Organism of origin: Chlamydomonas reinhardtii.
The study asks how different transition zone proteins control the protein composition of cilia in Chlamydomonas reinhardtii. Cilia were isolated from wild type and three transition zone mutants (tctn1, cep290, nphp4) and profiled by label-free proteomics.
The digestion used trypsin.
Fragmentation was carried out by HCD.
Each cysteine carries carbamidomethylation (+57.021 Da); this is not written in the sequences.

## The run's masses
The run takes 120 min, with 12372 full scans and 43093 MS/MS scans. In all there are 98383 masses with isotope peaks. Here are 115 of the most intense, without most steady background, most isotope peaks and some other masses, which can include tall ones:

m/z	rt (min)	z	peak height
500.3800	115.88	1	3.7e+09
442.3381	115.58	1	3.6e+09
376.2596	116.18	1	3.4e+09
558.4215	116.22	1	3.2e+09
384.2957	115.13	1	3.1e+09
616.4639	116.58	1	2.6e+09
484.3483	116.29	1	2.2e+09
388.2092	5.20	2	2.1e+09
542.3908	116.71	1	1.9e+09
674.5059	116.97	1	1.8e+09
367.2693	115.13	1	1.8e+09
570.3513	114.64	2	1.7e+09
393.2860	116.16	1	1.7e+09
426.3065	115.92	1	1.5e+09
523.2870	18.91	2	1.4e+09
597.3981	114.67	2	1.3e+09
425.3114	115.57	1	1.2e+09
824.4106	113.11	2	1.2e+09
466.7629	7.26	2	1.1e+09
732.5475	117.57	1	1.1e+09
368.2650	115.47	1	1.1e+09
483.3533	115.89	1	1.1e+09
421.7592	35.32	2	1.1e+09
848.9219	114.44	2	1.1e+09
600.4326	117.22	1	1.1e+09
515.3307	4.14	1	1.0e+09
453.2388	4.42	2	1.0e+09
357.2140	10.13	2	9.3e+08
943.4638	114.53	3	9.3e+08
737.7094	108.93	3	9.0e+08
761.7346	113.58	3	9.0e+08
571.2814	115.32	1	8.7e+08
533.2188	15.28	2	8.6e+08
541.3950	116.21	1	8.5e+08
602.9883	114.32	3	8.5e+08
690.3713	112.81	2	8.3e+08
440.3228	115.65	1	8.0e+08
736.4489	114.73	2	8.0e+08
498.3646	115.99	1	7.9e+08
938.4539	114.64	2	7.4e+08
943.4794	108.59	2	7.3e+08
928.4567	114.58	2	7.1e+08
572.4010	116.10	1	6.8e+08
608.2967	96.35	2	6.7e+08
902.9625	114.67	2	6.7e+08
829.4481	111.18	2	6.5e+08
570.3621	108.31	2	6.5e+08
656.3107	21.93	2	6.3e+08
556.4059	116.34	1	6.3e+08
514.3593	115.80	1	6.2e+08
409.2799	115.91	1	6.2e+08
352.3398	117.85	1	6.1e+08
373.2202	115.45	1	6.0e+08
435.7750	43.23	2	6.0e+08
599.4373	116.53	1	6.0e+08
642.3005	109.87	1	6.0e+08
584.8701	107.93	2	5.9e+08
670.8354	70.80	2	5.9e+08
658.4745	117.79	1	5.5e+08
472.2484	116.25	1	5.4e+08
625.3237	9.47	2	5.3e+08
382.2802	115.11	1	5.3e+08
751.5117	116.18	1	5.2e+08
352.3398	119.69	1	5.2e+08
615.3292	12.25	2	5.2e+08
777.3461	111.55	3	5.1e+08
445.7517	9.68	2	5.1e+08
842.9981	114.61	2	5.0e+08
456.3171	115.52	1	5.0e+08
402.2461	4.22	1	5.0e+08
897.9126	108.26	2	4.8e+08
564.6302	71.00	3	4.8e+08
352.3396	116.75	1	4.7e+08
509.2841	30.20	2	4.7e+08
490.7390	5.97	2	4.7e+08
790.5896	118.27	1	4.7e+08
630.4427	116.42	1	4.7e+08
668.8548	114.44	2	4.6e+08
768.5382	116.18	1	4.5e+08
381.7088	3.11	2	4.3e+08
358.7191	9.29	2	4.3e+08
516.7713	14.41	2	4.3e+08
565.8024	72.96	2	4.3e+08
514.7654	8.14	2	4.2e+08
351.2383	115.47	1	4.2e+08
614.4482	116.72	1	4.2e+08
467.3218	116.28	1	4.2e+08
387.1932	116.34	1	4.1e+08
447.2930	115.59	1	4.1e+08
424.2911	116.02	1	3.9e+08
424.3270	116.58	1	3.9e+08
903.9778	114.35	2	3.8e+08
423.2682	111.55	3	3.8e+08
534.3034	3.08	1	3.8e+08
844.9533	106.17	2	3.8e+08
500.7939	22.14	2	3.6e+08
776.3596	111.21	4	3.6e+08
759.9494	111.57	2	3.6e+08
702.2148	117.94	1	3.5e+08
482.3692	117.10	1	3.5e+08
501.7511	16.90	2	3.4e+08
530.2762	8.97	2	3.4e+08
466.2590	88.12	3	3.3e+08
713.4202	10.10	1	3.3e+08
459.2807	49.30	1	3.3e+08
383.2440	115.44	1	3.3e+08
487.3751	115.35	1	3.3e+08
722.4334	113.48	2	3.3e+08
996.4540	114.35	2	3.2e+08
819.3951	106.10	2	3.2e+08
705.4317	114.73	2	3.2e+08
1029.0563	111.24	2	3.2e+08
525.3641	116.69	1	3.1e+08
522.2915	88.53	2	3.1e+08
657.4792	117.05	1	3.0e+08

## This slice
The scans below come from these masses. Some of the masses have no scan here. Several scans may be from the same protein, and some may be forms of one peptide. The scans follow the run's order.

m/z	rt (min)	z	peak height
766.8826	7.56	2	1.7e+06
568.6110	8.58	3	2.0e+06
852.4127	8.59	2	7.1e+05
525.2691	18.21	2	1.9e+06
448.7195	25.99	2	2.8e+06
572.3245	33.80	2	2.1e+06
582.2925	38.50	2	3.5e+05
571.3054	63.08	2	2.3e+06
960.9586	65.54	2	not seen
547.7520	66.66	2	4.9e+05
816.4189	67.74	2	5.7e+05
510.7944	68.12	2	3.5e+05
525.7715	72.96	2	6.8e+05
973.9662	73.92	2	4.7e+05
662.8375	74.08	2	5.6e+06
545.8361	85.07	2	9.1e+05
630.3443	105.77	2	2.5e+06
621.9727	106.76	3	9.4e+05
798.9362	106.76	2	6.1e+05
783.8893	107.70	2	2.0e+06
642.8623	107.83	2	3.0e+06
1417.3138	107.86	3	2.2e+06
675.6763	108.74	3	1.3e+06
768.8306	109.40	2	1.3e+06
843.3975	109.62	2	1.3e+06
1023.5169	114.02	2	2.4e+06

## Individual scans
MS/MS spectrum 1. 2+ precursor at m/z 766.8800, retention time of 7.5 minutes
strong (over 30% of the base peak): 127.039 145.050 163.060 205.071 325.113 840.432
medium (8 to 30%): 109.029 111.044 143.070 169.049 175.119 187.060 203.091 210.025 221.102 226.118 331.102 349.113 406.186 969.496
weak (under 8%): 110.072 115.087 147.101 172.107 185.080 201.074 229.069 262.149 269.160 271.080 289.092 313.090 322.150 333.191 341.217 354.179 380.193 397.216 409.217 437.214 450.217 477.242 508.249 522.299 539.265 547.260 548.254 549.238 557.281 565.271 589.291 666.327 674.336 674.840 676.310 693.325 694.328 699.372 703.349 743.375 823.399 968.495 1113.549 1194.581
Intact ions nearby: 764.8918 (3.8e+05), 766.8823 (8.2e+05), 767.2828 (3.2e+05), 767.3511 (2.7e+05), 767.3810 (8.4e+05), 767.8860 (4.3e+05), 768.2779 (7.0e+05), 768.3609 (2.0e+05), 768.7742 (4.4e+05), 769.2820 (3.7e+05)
What each peak is:
ion	m/z
y1	175.119
y2	262.149
y6	743.375
y7	840.432
y8	968.495
y12++	674.336
b6	437.214
b7	565.271
b8	693.325
y7-NH3	823.399
y13-NH3++	694.328
b5-H2O	322.150
b7-H2O	547.260
b7-NH3	548.254
b8-NH3	676.310
a6	409.217
Best match: AGGPGPQQPPQQQSR
P(correct): 99%
From: EF-hand domain-containing protein (CHLRE_07g313850v5, A0A2K3DIJ7)

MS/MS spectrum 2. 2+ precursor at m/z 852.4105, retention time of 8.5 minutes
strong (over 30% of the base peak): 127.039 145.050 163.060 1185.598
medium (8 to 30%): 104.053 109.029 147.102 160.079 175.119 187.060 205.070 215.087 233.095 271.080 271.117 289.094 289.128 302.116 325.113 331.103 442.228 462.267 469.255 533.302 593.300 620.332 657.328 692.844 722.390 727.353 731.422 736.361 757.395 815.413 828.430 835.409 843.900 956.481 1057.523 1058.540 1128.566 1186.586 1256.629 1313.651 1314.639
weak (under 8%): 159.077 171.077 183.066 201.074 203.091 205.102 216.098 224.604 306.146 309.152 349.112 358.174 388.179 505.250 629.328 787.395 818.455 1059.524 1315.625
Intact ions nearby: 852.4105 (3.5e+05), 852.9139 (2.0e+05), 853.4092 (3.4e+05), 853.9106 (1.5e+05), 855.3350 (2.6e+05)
What each peak is:
ion	m/z
y1	175.119
y4	462.267
y5	533.302
y6	620.332
y7	757.395
y8	828.430
y9	956.481
y10	1057.523
y11	1128.566
y12	1185.598
y12++	593.300
y13	1256.629
y14	1313.651
y14++	657.328
y15++	692.844
y16++	736.361
b2	233.095
y16-H2O++	727.353
b2-H2O	215.087
b3-H2O	302.116
a2	205.102
parent-NH3++	843.900
internal-SAG	216.098
imm. M	104.053
Best match: MTSAGAGATQAHSASVTR
P(correct): 99%
From: EF-hand domain-containing protein (CHLRE_07g313850v5, A0A2K3DIJ7)

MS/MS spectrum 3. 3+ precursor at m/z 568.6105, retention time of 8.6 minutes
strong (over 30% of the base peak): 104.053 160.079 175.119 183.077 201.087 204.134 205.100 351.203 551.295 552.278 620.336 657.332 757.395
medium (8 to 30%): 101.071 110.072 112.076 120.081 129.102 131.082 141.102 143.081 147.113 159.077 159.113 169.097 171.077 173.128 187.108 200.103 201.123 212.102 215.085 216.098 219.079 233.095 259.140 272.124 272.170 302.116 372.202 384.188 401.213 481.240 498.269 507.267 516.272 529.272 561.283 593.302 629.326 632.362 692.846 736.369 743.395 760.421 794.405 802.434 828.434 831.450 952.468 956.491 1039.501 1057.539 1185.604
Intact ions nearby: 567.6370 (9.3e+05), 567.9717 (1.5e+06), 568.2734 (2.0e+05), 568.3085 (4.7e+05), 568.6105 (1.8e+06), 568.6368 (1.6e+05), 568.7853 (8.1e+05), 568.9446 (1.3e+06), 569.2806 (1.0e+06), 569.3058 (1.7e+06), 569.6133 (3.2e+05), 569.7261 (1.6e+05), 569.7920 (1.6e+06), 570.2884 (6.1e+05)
Same neutral mass as scan 2, at another charge and at about the same time. The peaks in common include scan 2's y8, y9, y10, y12, y12++, y14++, y15++ and y16++.
What each peak is:
ion	m/z
y1	175.119
y6	620.336
y7	757.395
y8	828.434
y9	956.491
y10	1057.539
y10++	529.272
y12	1185.604
y12++	593.302
y14++	657.332
y15++	692.846
y16++	736.369
b2	233.095
y2-NH3	259.140
y5-NH3	516.272
b2-H2O	215.085
b3-H2O	302.116
a2	205.100
internal-AGA	200.103
internal-SAG	216.098
imm. Q	101.071
imm. M	104.053
imm. H	110.072
Best match: MTSAGAGATQAHSASVTR
P(correct): 99%
From: EF-hand domain-containing protein (CHLRE_07g313850v5, A0A2K3DIJ7)

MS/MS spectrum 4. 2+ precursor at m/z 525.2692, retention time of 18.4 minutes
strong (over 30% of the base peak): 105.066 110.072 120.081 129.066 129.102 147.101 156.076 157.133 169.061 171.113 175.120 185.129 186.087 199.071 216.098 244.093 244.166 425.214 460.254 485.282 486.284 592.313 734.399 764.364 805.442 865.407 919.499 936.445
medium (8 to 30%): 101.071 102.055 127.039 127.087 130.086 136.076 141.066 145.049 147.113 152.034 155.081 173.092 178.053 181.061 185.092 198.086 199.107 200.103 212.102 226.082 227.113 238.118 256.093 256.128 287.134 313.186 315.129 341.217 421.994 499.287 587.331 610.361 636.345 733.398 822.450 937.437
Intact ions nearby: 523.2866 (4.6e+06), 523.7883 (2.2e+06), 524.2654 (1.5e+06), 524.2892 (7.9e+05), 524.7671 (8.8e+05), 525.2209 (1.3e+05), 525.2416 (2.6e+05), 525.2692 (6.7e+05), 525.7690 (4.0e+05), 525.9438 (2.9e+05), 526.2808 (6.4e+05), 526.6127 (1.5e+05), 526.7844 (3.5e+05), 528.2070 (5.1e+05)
What each peak is:
ion	m/z
y1	147.113
y6	592.313
y8	764.364
y9	865.407
y10	936.445
b2	185.129
y1-H2O	129.102
y1-NH3	130.086
a2	157.133
Best match: IATGDSGGMIK
P(correct): 99%
From: EF-hand domain-containing protein (CHLRE_07g313850v5, A0A2K3DIJ7)

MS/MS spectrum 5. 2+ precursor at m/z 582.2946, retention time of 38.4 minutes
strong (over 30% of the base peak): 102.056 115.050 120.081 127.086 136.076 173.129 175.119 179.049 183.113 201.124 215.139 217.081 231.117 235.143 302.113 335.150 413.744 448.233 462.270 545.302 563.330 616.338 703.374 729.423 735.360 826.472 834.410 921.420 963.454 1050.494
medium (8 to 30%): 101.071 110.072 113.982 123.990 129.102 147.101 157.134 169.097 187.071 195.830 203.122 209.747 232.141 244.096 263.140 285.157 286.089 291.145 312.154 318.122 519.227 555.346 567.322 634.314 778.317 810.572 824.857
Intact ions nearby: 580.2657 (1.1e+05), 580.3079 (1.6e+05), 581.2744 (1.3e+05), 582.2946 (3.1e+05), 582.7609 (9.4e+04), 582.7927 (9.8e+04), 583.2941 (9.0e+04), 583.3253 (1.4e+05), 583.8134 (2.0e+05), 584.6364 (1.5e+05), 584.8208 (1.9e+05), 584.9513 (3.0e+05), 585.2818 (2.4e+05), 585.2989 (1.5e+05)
What each peak is:
ion	m/z
y1	175.119
y4	545.302
y5	616.338
y6	703.374
y7	834.410
y8	963.454
y9	1050.494
b2	201.124
b2-H2O	183.113
b3-H2O	312.154
a2	173.129
imm. Q	101.071
imm. E	102.056
Best match: ISEMSALQER
P(correct): 90%
From: EF-hand domain-containing protein (CHLRE_07g313850v5, A0A2K3DIJ7)

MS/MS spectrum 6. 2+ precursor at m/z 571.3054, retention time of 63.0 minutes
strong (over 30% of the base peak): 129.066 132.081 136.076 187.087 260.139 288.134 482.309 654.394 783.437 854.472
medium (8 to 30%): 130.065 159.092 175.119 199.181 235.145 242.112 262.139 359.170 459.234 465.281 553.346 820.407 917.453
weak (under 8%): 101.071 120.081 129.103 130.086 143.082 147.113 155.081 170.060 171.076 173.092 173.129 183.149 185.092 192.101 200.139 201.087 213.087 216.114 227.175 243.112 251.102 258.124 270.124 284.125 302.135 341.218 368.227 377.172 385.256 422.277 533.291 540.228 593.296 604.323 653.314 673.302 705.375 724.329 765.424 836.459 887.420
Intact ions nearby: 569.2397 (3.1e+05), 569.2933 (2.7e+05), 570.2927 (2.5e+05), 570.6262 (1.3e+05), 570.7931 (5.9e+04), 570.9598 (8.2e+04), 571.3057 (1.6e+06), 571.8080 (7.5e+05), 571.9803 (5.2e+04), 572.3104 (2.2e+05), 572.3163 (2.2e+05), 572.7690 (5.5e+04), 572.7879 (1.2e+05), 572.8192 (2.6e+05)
What each peak is:
ion	m/z
y1	175.119
y3	385.256
y4	482.309
y5	553.346
y6	654.394
y7	783.437
y8	854.472
b2	288.134
b3	359.170
y3-NH3	368.227
y4-NH3	465.281
y7-H2O	765.424
y8-H2O	836.459
b2-H2O	270.124
a2	260.139
internal-TA-H2O	155.081
internal-TA	173.092
internal-AE	201.087
internal-WA	258.124
internal-AET-H2O	284.125
internal-AET	302.135
imm. W	159.092
Best match: TWAETAPPLR
P(correct): 99%
From: non-specific serine/threonine protein kinase (CHLRE_16g661100v5, A0A2K3CTL5)

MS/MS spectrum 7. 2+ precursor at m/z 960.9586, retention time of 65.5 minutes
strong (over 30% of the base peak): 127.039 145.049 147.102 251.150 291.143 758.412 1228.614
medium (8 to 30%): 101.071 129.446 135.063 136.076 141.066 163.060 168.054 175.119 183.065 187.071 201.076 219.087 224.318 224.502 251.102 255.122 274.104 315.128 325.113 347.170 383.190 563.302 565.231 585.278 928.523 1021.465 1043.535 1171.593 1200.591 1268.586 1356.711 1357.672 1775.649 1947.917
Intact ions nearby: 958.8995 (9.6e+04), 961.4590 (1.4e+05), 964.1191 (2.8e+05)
What each peak is:
ion	m/z
y1	175.119
y6	758.412
y8	928.523
y9	1043.535
y11	1171.593
y12	1228.614
y13	1356.711
b2	251.102
b5	565.231
internal-SGE	274.104
internal-GEQ	315.128
imm. Q	101.071
imm. Y	136.076
Best match: YSGEQQGGADAVNQDILR
P(correct): 90%
From: EF-hand domain-containing protein (CHLRE_07g313850v5, A0A2K3DIJ7)

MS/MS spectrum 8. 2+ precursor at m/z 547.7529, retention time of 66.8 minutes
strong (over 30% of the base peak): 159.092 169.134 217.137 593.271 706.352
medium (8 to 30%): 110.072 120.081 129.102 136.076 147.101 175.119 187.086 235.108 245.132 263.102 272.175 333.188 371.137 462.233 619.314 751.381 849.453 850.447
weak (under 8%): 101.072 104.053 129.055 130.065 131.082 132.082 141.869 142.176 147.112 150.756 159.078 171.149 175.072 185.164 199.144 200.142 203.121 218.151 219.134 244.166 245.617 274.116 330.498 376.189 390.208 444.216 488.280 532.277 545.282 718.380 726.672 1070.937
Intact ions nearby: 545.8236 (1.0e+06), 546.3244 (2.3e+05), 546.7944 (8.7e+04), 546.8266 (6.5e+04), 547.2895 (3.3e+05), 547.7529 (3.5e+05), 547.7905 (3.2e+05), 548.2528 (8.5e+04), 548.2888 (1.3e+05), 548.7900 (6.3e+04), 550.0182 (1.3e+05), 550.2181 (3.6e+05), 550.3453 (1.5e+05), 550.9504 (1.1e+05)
What each peak is:
ion	m/z
y1	175.119
y3	333.188
y4	462.233
y5	593.271
y6	706.352
y4-H2O	444.216
b3-H2O	371.137
a2	175.072
imm. M	104.053
imm. W	159.092
Best match: DSWIMEASR
P(correct): 90%
From: EF-hand domain-containing protein (CHLRE_07g313850v5, A0A2K3DIJ7)

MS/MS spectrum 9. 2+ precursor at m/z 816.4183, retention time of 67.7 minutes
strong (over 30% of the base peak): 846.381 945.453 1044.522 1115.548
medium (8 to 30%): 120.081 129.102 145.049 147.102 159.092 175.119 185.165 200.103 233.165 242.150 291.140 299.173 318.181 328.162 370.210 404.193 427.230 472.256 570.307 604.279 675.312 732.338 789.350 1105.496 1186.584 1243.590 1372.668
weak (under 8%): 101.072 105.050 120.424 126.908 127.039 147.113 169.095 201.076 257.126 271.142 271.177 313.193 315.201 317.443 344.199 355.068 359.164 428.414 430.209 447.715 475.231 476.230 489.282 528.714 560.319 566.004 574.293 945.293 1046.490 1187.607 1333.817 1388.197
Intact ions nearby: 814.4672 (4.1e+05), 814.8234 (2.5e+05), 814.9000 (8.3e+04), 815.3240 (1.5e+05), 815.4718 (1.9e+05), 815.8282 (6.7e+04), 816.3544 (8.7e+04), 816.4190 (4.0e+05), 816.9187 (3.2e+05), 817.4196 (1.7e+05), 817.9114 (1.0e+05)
What each peak is:
ion	m/z
y1	175.119
y8	604.279
y9	675.312
y10	732.338
y11	789.350
y12	846.381
y13	945.453
y14	1044.522
y15	1115.548
y16	1186.584
y17	1243.590
b3	318.181
b7-H2O	570.307
a2	233.165
internal-AGA	200.103
internal-AAV	242.150
internal-GAGA	257.126
internal-AGAA	271.142
internal-GAAV	299.173
imm. F	120.081
Best match: LFGAGAAVVGGGAGGSGGGGR
P(correct): 99%
From: EF-hand domain-containing protein (CHLRE_07g313850v5, A0A2K3DIJ7)

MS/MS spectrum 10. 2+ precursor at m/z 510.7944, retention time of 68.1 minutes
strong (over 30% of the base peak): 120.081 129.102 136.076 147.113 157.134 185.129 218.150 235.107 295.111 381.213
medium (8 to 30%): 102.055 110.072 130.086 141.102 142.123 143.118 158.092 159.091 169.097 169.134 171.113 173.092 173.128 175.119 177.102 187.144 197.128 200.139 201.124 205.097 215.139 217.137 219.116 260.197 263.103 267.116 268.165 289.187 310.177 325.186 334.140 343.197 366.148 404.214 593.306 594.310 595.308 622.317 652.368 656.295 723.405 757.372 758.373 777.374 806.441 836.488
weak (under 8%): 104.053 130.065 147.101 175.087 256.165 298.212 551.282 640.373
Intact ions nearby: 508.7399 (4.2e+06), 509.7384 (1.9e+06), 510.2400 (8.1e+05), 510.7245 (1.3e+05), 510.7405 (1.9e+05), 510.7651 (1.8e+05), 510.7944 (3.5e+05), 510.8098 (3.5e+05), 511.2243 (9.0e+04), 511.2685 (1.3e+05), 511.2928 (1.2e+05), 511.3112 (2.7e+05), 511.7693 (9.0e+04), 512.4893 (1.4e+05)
What each peak is:
ion	m/z
y1	147.113
y2	218.150
y3	289.187
y4	404.214
y5	551.282
y6	622.317
y8	806.441
b2	215.139
y1-H2O	129.102
y1-NH3	130.086
y2-H2O	200.139
y2-NH3	201.124
b2-H2O	197.128
b3-H2O	268.165
a2	187.144
internal-ALA	256.165
internal-AFD	334.140
imm. F	120.081
Best match: ITALAFDAAK
P(correct): 90%
From: EF-hand domain-containing protein (CHLRE_07g313850v5, A0A2K3DIJ7)
Probable co-eluting peptide: AIIAGTLAYK (2+, m/z 510.81): b2 185.129, b3 298.212, y2 310.177, y3 381.213, y6 652.368, y7 723.405, y8 836.488

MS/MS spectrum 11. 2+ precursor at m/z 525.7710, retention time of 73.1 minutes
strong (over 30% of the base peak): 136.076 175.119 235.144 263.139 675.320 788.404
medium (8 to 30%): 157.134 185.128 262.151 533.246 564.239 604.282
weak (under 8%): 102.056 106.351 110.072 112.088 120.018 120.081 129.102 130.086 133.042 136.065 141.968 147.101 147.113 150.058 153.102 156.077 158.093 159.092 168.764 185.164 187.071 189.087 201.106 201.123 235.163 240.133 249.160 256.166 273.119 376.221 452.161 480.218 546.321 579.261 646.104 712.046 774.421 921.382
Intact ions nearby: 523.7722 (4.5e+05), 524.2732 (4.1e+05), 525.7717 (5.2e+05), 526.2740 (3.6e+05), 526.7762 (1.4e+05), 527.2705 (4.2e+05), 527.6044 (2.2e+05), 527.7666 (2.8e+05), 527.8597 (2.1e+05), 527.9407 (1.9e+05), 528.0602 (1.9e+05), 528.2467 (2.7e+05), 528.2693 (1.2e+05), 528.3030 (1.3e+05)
What each peak is:
ion	m/z
y1	175.119
y4	533.246
y5	604.282
y6	675.320
y7	788.404
b2	263.139
b3	376.221
y1-NH3	158.093
y2-NH3	273.119
a2	235.144
internal-LA-CO	157.134
internal-LA	185.128
internal-LAA	256.166
imm. R-NH3	112.088
imm. Y	136.076
imm. W	159.092
Best match: YVLAAGWDR
P(correct): 80%
From: EF-hand domain-containing protein (CHLRE_07g313850v5, A0A2K3DIJ7), if the peptide is right

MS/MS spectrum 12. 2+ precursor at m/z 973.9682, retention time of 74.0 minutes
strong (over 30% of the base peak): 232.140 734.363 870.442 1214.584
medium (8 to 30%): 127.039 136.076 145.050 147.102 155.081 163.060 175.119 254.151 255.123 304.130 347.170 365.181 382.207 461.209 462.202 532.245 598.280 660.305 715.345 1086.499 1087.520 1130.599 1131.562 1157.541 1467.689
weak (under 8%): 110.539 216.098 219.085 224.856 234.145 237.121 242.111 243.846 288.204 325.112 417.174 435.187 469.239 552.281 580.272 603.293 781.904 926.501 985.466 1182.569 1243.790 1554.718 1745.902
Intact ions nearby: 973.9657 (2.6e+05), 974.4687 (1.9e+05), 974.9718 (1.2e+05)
What each peak is:
ion	m/z
y1	175.119
y2	232.140
y3	347.170
y4	461.209
y5	532.245
y6	603.293
y7	660.305
y9	870.442
y10	985.466
y11	1086.499
y12	1157.541
y13	1214.584
y16++	734.363
b3-H2O	304.130
b5-H2O	462.202
b8-H2O	715.345
a2	237.121
internal-PG	155.081
internal-GAS	216.098
internal-SPG	242.111
internal-PGV	254.151
internal-PGVGA	382.207
imm. Y	136.076
Best match: YTGASPGVGATDPLGAANDGR
P(correct): 99%
From: non-specific serine/threonine protein kinase (CHLRE_16g661100v5, A0A2K3CTL5)

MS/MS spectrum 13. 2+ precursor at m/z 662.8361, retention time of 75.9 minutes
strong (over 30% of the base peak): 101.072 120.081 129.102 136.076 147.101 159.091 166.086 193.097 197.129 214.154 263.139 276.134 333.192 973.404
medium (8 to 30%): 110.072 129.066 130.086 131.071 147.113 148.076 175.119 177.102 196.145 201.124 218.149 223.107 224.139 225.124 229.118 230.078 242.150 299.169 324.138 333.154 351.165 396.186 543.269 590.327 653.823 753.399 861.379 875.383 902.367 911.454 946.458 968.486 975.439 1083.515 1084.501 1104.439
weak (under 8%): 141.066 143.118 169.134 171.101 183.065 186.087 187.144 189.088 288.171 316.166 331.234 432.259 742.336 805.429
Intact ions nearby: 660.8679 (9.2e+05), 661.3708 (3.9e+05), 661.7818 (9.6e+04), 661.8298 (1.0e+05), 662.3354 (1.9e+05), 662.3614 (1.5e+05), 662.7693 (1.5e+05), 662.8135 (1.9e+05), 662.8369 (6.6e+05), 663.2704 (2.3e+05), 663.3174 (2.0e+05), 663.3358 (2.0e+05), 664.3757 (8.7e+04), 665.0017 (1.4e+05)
What each peak is:
ion	m/z
y1	147.113
y2	333.192
y3	432.259
y5	590.327
y6	753.399
y8	911.454
y10	1083.515
b2	242.150
b3	299.169
y1-H2O	129.102
y1-NH3	130.086
y2-NH3	316.166
b2-H2O	224.139
b2-NH3	225.124
b4-H2O	396.186
b9-H2O	875.383
b10-NH3	975.439
a1	101.072
a2	214.154
parent-H2O++	653.823
internal-GDG	230.078
imm. Y	136.076
imm. W	159.091
Best match: QLGDGTYGTVWK
P(correct): 90%
From: non-specific serine/threonine protein kinase (CHLRE_16g661100v5, A0A2K3CTL5)

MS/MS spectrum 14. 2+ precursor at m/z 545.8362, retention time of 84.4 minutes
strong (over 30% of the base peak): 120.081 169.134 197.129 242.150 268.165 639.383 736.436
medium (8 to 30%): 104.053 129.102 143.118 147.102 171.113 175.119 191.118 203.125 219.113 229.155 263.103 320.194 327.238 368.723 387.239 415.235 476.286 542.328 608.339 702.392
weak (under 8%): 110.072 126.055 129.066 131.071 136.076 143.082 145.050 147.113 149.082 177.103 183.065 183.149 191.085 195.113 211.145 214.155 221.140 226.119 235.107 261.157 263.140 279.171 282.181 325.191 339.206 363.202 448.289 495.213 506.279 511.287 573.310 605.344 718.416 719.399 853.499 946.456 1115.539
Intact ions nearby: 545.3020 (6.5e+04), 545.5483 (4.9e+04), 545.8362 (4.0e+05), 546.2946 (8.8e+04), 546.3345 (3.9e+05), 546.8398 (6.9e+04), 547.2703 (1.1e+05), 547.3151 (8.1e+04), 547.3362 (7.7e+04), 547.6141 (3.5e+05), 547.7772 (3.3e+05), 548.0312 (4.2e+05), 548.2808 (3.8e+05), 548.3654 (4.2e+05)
What each peak is:
ion	m/z
y1	147.113
y2	261.157
y5	542.328
y6	639.383
y6++	320.194
y7	736.436
y7++	368.723
b2	129.066
b3	242.150
y1-H2O	129.102
a3	214.155
internal-PAL	282.181
internal-PPPA	363.202
internal-PPPAL	476.286
Best match: AGLLPPPALNK
P(correct): 99%
From: non-specific serine/threonine protein kinase (CHLRE_16g661100v5, A0A2K3CTL5)

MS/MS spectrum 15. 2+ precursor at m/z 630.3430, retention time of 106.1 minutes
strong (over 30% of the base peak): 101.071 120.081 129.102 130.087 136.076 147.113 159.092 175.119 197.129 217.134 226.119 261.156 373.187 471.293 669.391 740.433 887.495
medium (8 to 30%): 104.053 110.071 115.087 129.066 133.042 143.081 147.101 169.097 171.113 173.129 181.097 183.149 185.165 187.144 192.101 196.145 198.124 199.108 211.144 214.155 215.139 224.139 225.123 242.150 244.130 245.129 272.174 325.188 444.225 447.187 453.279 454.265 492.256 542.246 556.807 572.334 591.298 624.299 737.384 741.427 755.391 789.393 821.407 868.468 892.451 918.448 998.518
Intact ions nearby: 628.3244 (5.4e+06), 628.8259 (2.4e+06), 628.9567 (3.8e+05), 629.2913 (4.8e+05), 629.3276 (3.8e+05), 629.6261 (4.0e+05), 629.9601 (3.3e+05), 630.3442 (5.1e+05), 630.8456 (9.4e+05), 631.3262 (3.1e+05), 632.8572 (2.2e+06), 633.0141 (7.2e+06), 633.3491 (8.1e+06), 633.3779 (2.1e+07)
What each peak is:
ion	m/z
y1	147.113
y2	261.156
y4	471.293
y5	572.334
y6	669.391
y7	740.433
y8	887.495
y10++	556.807
b2	245.129
b3	373.187
b5	591.298
b7	789.393
y1-H2O	129.102
y1-NH3	130.087
y2-NH3	244.130
y4-H2O	453.279
y4-NH3	454.265
y9-NH3	998.518
a2	217.134
internal-PLN	325.188
internal-PQFA	444.225
imm. Q	101.071
imm. F	120.081
Best match: FPQFAPTPLNK
P(correct): 99%
From: non-specific serine/threonine protein kinase (CHLRE_16g661100v5, A0A2K3CTL5)

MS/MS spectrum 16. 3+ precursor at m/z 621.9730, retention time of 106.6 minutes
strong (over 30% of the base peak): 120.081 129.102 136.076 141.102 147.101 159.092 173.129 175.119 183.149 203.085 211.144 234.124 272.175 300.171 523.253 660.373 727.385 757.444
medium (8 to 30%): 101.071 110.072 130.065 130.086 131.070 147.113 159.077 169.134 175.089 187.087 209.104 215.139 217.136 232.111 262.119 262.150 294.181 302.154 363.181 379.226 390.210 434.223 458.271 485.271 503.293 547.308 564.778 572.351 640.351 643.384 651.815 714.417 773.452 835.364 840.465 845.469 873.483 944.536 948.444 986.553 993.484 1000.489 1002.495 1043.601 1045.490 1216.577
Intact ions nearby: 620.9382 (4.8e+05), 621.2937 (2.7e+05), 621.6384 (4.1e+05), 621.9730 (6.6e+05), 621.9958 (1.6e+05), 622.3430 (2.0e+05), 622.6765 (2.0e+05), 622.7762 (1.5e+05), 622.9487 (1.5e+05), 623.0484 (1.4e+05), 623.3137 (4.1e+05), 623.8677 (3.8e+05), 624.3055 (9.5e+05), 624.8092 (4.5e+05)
What each peak is:
ion	m/z
y1	175.119
y2	262.150
y3	390.210
y4	503.293
y5	640.351
y6	727.385
y7	840.465
y8	1000.489
y10++	564.778
y12++	651.815
b2	300.171
a2	272.175
imm. Q	101.071
imm. H	110.072
imm. F	120.081
imm. W	159.092
Best match: IWNFSSGACLSHLQSR isolated at M+1
P(correct): 99%
From: EF-hand domain-containing protein (CHLRE_07g313850v5, A0A2K3DIJ7)

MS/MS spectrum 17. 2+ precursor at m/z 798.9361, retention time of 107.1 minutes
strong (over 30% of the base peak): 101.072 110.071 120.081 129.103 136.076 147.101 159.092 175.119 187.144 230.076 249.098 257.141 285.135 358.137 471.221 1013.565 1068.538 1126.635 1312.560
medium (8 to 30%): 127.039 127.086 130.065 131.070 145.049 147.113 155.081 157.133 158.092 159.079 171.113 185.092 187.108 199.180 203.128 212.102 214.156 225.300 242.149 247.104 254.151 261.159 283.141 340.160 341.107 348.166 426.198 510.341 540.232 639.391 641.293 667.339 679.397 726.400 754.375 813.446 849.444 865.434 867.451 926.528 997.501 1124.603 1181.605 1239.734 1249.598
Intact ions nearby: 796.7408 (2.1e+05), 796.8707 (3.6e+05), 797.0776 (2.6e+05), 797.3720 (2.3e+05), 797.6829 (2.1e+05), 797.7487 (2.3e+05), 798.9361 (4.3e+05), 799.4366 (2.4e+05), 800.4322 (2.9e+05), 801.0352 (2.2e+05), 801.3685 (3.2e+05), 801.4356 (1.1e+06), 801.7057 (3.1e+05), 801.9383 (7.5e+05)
What each peak is:
ion	m/z
y1	147.113
y4	510.341
y7	813.446
y8	926.528
y9	1013.565
y10	1126.635
y11	1239.734
b2	230.076
b3	358.137
b4	471.221
y1-H2O	129.103
b3-NH3	341.107
imm. Q	101.072
imm. H	110.071
Best match: DNQIISLSTDHIIK
P(correct): 99%
From: EF-hand domain-containing protein (CHLRE_07g313850v5, A0A2K3DIJ7)

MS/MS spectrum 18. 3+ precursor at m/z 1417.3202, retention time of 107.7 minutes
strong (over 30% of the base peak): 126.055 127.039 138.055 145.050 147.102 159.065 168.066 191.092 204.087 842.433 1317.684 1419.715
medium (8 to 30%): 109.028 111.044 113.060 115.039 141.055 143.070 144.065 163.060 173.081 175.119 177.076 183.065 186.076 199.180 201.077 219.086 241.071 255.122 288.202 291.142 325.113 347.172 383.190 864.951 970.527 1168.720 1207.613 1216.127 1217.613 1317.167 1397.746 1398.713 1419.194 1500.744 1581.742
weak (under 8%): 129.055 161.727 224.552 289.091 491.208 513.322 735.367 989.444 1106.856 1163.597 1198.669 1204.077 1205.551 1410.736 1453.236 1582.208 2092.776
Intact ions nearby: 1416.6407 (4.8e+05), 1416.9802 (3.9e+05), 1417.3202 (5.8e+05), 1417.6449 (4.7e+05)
What each peak is: no assignments
Best match: no peptide assigned

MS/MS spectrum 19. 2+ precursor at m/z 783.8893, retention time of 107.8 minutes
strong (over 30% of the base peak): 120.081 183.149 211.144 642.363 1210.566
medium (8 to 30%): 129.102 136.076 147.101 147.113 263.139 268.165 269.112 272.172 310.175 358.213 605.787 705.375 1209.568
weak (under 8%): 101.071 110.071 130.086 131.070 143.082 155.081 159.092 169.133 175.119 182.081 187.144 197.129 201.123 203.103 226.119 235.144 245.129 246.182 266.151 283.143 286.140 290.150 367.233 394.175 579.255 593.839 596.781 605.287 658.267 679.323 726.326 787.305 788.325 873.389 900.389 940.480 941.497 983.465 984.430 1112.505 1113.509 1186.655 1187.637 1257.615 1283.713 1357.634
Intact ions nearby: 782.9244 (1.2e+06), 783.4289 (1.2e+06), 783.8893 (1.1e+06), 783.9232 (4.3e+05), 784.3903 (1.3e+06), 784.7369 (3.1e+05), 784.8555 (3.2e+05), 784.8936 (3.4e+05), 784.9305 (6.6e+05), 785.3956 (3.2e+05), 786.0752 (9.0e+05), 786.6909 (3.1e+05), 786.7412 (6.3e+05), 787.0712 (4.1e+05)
What each peak is:
ion	m/z
y1	147.113
y2	310.175
y10	1112.505
y11	1209.568
y11++	605.287
b2	211.144
b3	358.213
b12	1257.615
y1-H2O	129.102
y1-NH3	130.086
y11-NH3++	596.781
a2	183.149
internal-PG	155.081
internal-FP	245.129
imm. F	120.081
imm. Y	136.076
Best match: PLFPGTSEADEIYK
P(correct): 65%
From: non-specific serine/threonine protein kinase (CHLRE_16g661100v5, A0A2K3CTL5), if the peptide is right

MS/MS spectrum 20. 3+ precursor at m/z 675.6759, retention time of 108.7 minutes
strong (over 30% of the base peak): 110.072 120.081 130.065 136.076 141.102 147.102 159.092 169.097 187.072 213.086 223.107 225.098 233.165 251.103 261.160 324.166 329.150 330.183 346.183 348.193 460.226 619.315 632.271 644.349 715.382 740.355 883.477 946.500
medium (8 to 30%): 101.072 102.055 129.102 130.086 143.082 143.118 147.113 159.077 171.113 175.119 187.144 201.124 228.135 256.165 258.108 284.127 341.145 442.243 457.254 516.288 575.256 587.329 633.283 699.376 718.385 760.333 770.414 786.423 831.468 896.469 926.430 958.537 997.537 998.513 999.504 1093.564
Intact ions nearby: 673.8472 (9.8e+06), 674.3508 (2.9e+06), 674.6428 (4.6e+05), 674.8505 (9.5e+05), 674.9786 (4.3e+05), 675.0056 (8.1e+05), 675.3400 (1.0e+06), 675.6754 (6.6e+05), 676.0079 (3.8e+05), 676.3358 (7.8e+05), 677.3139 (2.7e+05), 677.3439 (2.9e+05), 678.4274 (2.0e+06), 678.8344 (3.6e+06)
What each peak is:
ion	m/z
y1	175.119
y4	346.183
y6	516.288
y7	587.329
y8	644.349
y9	715.382
y10	786.423
y11	883.477
y11++	442.243
y12	998.513
b2	225.098
b3	324.166
b7	740.355
b8	926.430
internal-GIG	228.135
internal-DPA	284.127
imm. H	110.072
imm. W	159.092
Best match: SHVTSLDWVDPAAGAGIGGGR isolated at M+2
P(correct): 99%
From: EF-hand domain-containing protein (CHLRE_07g313850v5, A0A2K3DIJ7)

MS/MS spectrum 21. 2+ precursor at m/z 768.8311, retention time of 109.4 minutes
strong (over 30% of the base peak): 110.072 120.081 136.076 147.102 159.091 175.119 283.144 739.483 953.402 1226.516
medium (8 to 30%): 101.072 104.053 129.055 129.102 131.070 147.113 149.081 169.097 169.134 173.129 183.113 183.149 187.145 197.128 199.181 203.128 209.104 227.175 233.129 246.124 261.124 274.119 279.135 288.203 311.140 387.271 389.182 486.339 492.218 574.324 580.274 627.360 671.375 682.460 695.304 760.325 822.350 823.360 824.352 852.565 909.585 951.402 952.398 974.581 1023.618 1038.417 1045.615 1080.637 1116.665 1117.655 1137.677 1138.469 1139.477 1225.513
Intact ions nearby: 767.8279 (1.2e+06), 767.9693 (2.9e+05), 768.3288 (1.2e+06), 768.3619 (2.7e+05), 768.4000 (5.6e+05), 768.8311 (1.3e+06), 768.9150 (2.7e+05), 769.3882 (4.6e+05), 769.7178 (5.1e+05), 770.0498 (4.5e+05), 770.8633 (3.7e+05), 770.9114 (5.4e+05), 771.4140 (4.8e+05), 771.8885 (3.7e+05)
What each peak is:
ion	m/z
y1	175.119
y2	288.203
y7	951.402
b2	311.140
a2	283.144
imm. M	104.053
imm. F	120.081
imm. Y	136.076
imm. W	159.091
y7 iso1	952.398
y7 iso2	953.402
Best match: FYSWEECMNLR isolated at M+2
P(correct): 70%
From: non-specific serine/threonine protein kinase (CHLRE_16g661100v5, A0A2K3CTL5), if the peptide is right

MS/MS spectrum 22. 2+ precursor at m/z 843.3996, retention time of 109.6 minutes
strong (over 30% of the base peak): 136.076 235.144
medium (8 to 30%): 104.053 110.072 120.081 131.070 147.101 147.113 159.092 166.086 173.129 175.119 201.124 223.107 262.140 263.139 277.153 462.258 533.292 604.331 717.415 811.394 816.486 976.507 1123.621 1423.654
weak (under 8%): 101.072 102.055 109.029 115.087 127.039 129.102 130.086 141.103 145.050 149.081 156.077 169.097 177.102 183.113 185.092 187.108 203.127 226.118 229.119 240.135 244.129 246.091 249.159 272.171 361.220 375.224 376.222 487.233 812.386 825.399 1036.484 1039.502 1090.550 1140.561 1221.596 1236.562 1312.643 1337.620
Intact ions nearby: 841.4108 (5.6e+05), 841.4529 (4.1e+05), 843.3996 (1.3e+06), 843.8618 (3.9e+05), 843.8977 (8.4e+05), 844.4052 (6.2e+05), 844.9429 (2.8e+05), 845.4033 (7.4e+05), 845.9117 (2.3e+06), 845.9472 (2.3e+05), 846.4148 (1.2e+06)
What each peak is:
ion	m/z
y1	147.113
y2	262.140
y3	375.224
y4	462.258
y5	533.292
y6	604.331
y7	717.415
y8	816.486
y9	976.507
y10	1090.550
y11	1221.596
y13	1423.654
b2	263.139
y1-H2O	129.102
y1-NH3	130.086
y2-H2O	244.129
a2	235.144
internal-VS-H2O	169.097
internal-SL-CO	173.129
internal-SL-H2O	183.113
internal-VS	187.108
internal-SL	201.124
internal-LD	229.119
internal-MN	246.091
internal-NCVL	487.233
imm. M	104.053
imm. Y	136.076
Best match: YVSDMNCVLAASLDK
P(correct): 99%
From: EF-hand domain-containing protein (CHLRE_07g313850v5, A0A2K3DIJ7)

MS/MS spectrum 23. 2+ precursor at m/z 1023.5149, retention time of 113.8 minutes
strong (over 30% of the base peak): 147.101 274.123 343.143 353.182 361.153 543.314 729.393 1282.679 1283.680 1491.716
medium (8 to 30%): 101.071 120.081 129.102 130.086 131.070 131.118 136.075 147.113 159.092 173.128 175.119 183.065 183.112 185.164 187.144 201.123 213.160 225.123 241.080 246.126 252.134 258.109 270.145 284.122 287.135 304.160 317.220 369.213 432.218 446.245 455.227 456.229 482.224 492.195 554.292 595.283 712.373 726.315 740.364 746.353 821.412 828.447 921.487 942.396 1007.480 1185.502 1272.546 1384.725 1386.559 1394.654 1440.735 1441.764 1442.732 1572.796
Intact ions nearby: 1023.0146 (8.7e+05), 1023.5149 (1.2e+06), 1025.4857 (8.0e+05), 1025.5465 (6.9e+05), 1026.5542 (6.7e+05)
What each peak is:
ion	m/z
y1	147.113
y3	317.220
y5	543.314
y6	729.393
y11	1282.679
y13	1440.735
b2	274.123
b3	361.153
y1-H2O	129.102
y1-NH3	130.086
y6-NH3	712.373
b3-H2O	343.143
b4-H2O	456.229
a2	246.126
internal-PEG	284.122
internal-PTQQ	455.227
internal-CSIM	492.195
internal-PTQQV	554.292
imm. Q	101.071
imm. W	159.092
y11 iso1	1283.680
Best match: ICSIMGTPTQQVWPEGLK isolated at M+1
P(correct): 98%
From: non-specific serine/threonine protein kinase (CHLRE_16g661100v5, A0A2K3CTL5)

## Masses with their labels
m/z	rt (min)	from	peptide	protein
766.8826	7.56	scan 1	AGGPGPQQPPQQQSR	EF-hand domain-containing protein (A0A2K3DIJ7)
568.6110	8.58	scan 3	MTSAGAGATQAHSASVTR	EF-hand domain-containing protein (A0A2K3DIJ7)
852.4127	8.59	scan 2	MTSAGAGATQAHSASVTR	EF-hand domain-containing protein (A0A2K3DIJ7)
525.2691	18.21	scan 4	IATGDSGGMIK	EF-hand domain-containing protein (A0A2K3DIJ7)
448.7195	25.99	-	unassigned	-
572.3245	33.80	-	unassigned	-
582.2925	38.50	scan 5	ISEMSALQER	EF-hand domain-containing protein (A0A2K3DIJ7)
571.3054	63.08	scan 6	TWAETAPPLR	non-specific serine/threonine protein kinase (A0A2K3CTL5)
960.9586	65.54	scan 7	YSGEQQGGADAVNQDILR	EF-hand domain-containing protein (A0A2K3DIJ7)
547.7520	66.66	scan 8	DSWIMEASR	EF-hand domain-containing protein (A0A2K3DIJ7)
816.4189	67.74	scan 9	LFGAGAAVVGGGAGGSGGGGR	EF-hand domain-containing protein (A0A2K3DIJ7)
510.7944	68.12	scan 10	ITALAFDAAK	EF-hand domain-containing protein (A0A2K3DIJ7)
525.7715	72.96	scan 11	YVLAAGWDR (uncertain)	EF-hand domain-containing protein (A0A2K3DIJ7), if the peptide is right
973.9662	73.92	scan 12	YTGASPGVGATDPLGAANDGR	non-specific serine/threonine protein kinase (A0A2K3CTL5)
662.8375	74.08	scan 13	QLGDGTYGTVWK	non-specific serine/threonine protein kinase (A0A2K3CTL5)
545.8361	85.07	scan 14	AGLLPPPALNK	non-specific serine/threonine protein kinase (A0A2K3CTL5)
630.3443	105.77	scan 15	FPQFAPTPLNK	non-specific serine/threonine protein kinase (A0A2K3CTL5)
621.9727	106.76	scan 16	IWNFSSGACLSHLQSR isolated at M+1	EF-hand domain-containing protein (A0A2K3DIJ7)
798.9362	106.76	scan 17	DNQIISLSTDHIIK	EF-hand domain-containing protein (A0A2K3DIJ7)
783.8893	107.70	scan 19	PLFPGTSEADEIYK (uncertain)	non-specific serine/threonine protein kinase (A0A2K3CTL5), if the peptide is right
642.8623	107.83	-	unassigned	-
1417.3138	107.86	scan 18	unassigned	-
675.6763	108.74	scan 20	SHVTSLDWVDPAAGAGIGGGR isolated at M+2	EF-hand domain-containing protein (A0A2K3DIJ7)
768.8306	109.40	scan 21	FYSWEECMNLR isolated at M+2 (uncertain)	non-specific serine/threonine protein kinase (A0A2K3CTL5), if the peptide is right
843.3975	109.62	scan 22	YVSDMNCVLAASLDK	EF-hand domain-containing protein (A0A2K3DIJ7)
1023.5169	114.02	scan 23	ICSIMGTPTQQVWPEGLK isolated at M+1	non-specific serine/threonine protein kinase (A0A2K3CTL5)

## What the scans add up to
- Scans 1, 2, 3, 4, 5, 7, 8, 9, 10, 16, 17, 20 and 22: 12 peptides of EF-hand domain-containing protein (CHLRE_07g313850v5, A0A2K3DIJ7). These scans cover residues 56-73, 390-404, 479-492, 545-562, 604-613, 627-642, 827-837, 869-889, 943-951, 1040-1054, 1204-1224 and 1253-1262 of its 1309 residues. Scan 11 may belong here too.
- Scans 6, 12, 13, 14, 15 and 23: 6 peptides of non-specific serine/threonine protein kinase (CHLRE_16g661100v5, A0A2K3CTL5). These scans cover residues 9-20, 211-228, 237-247, 329-338, 488-508 and 510-520 of its 585 residues. Scans 19 and 21 may belong here too.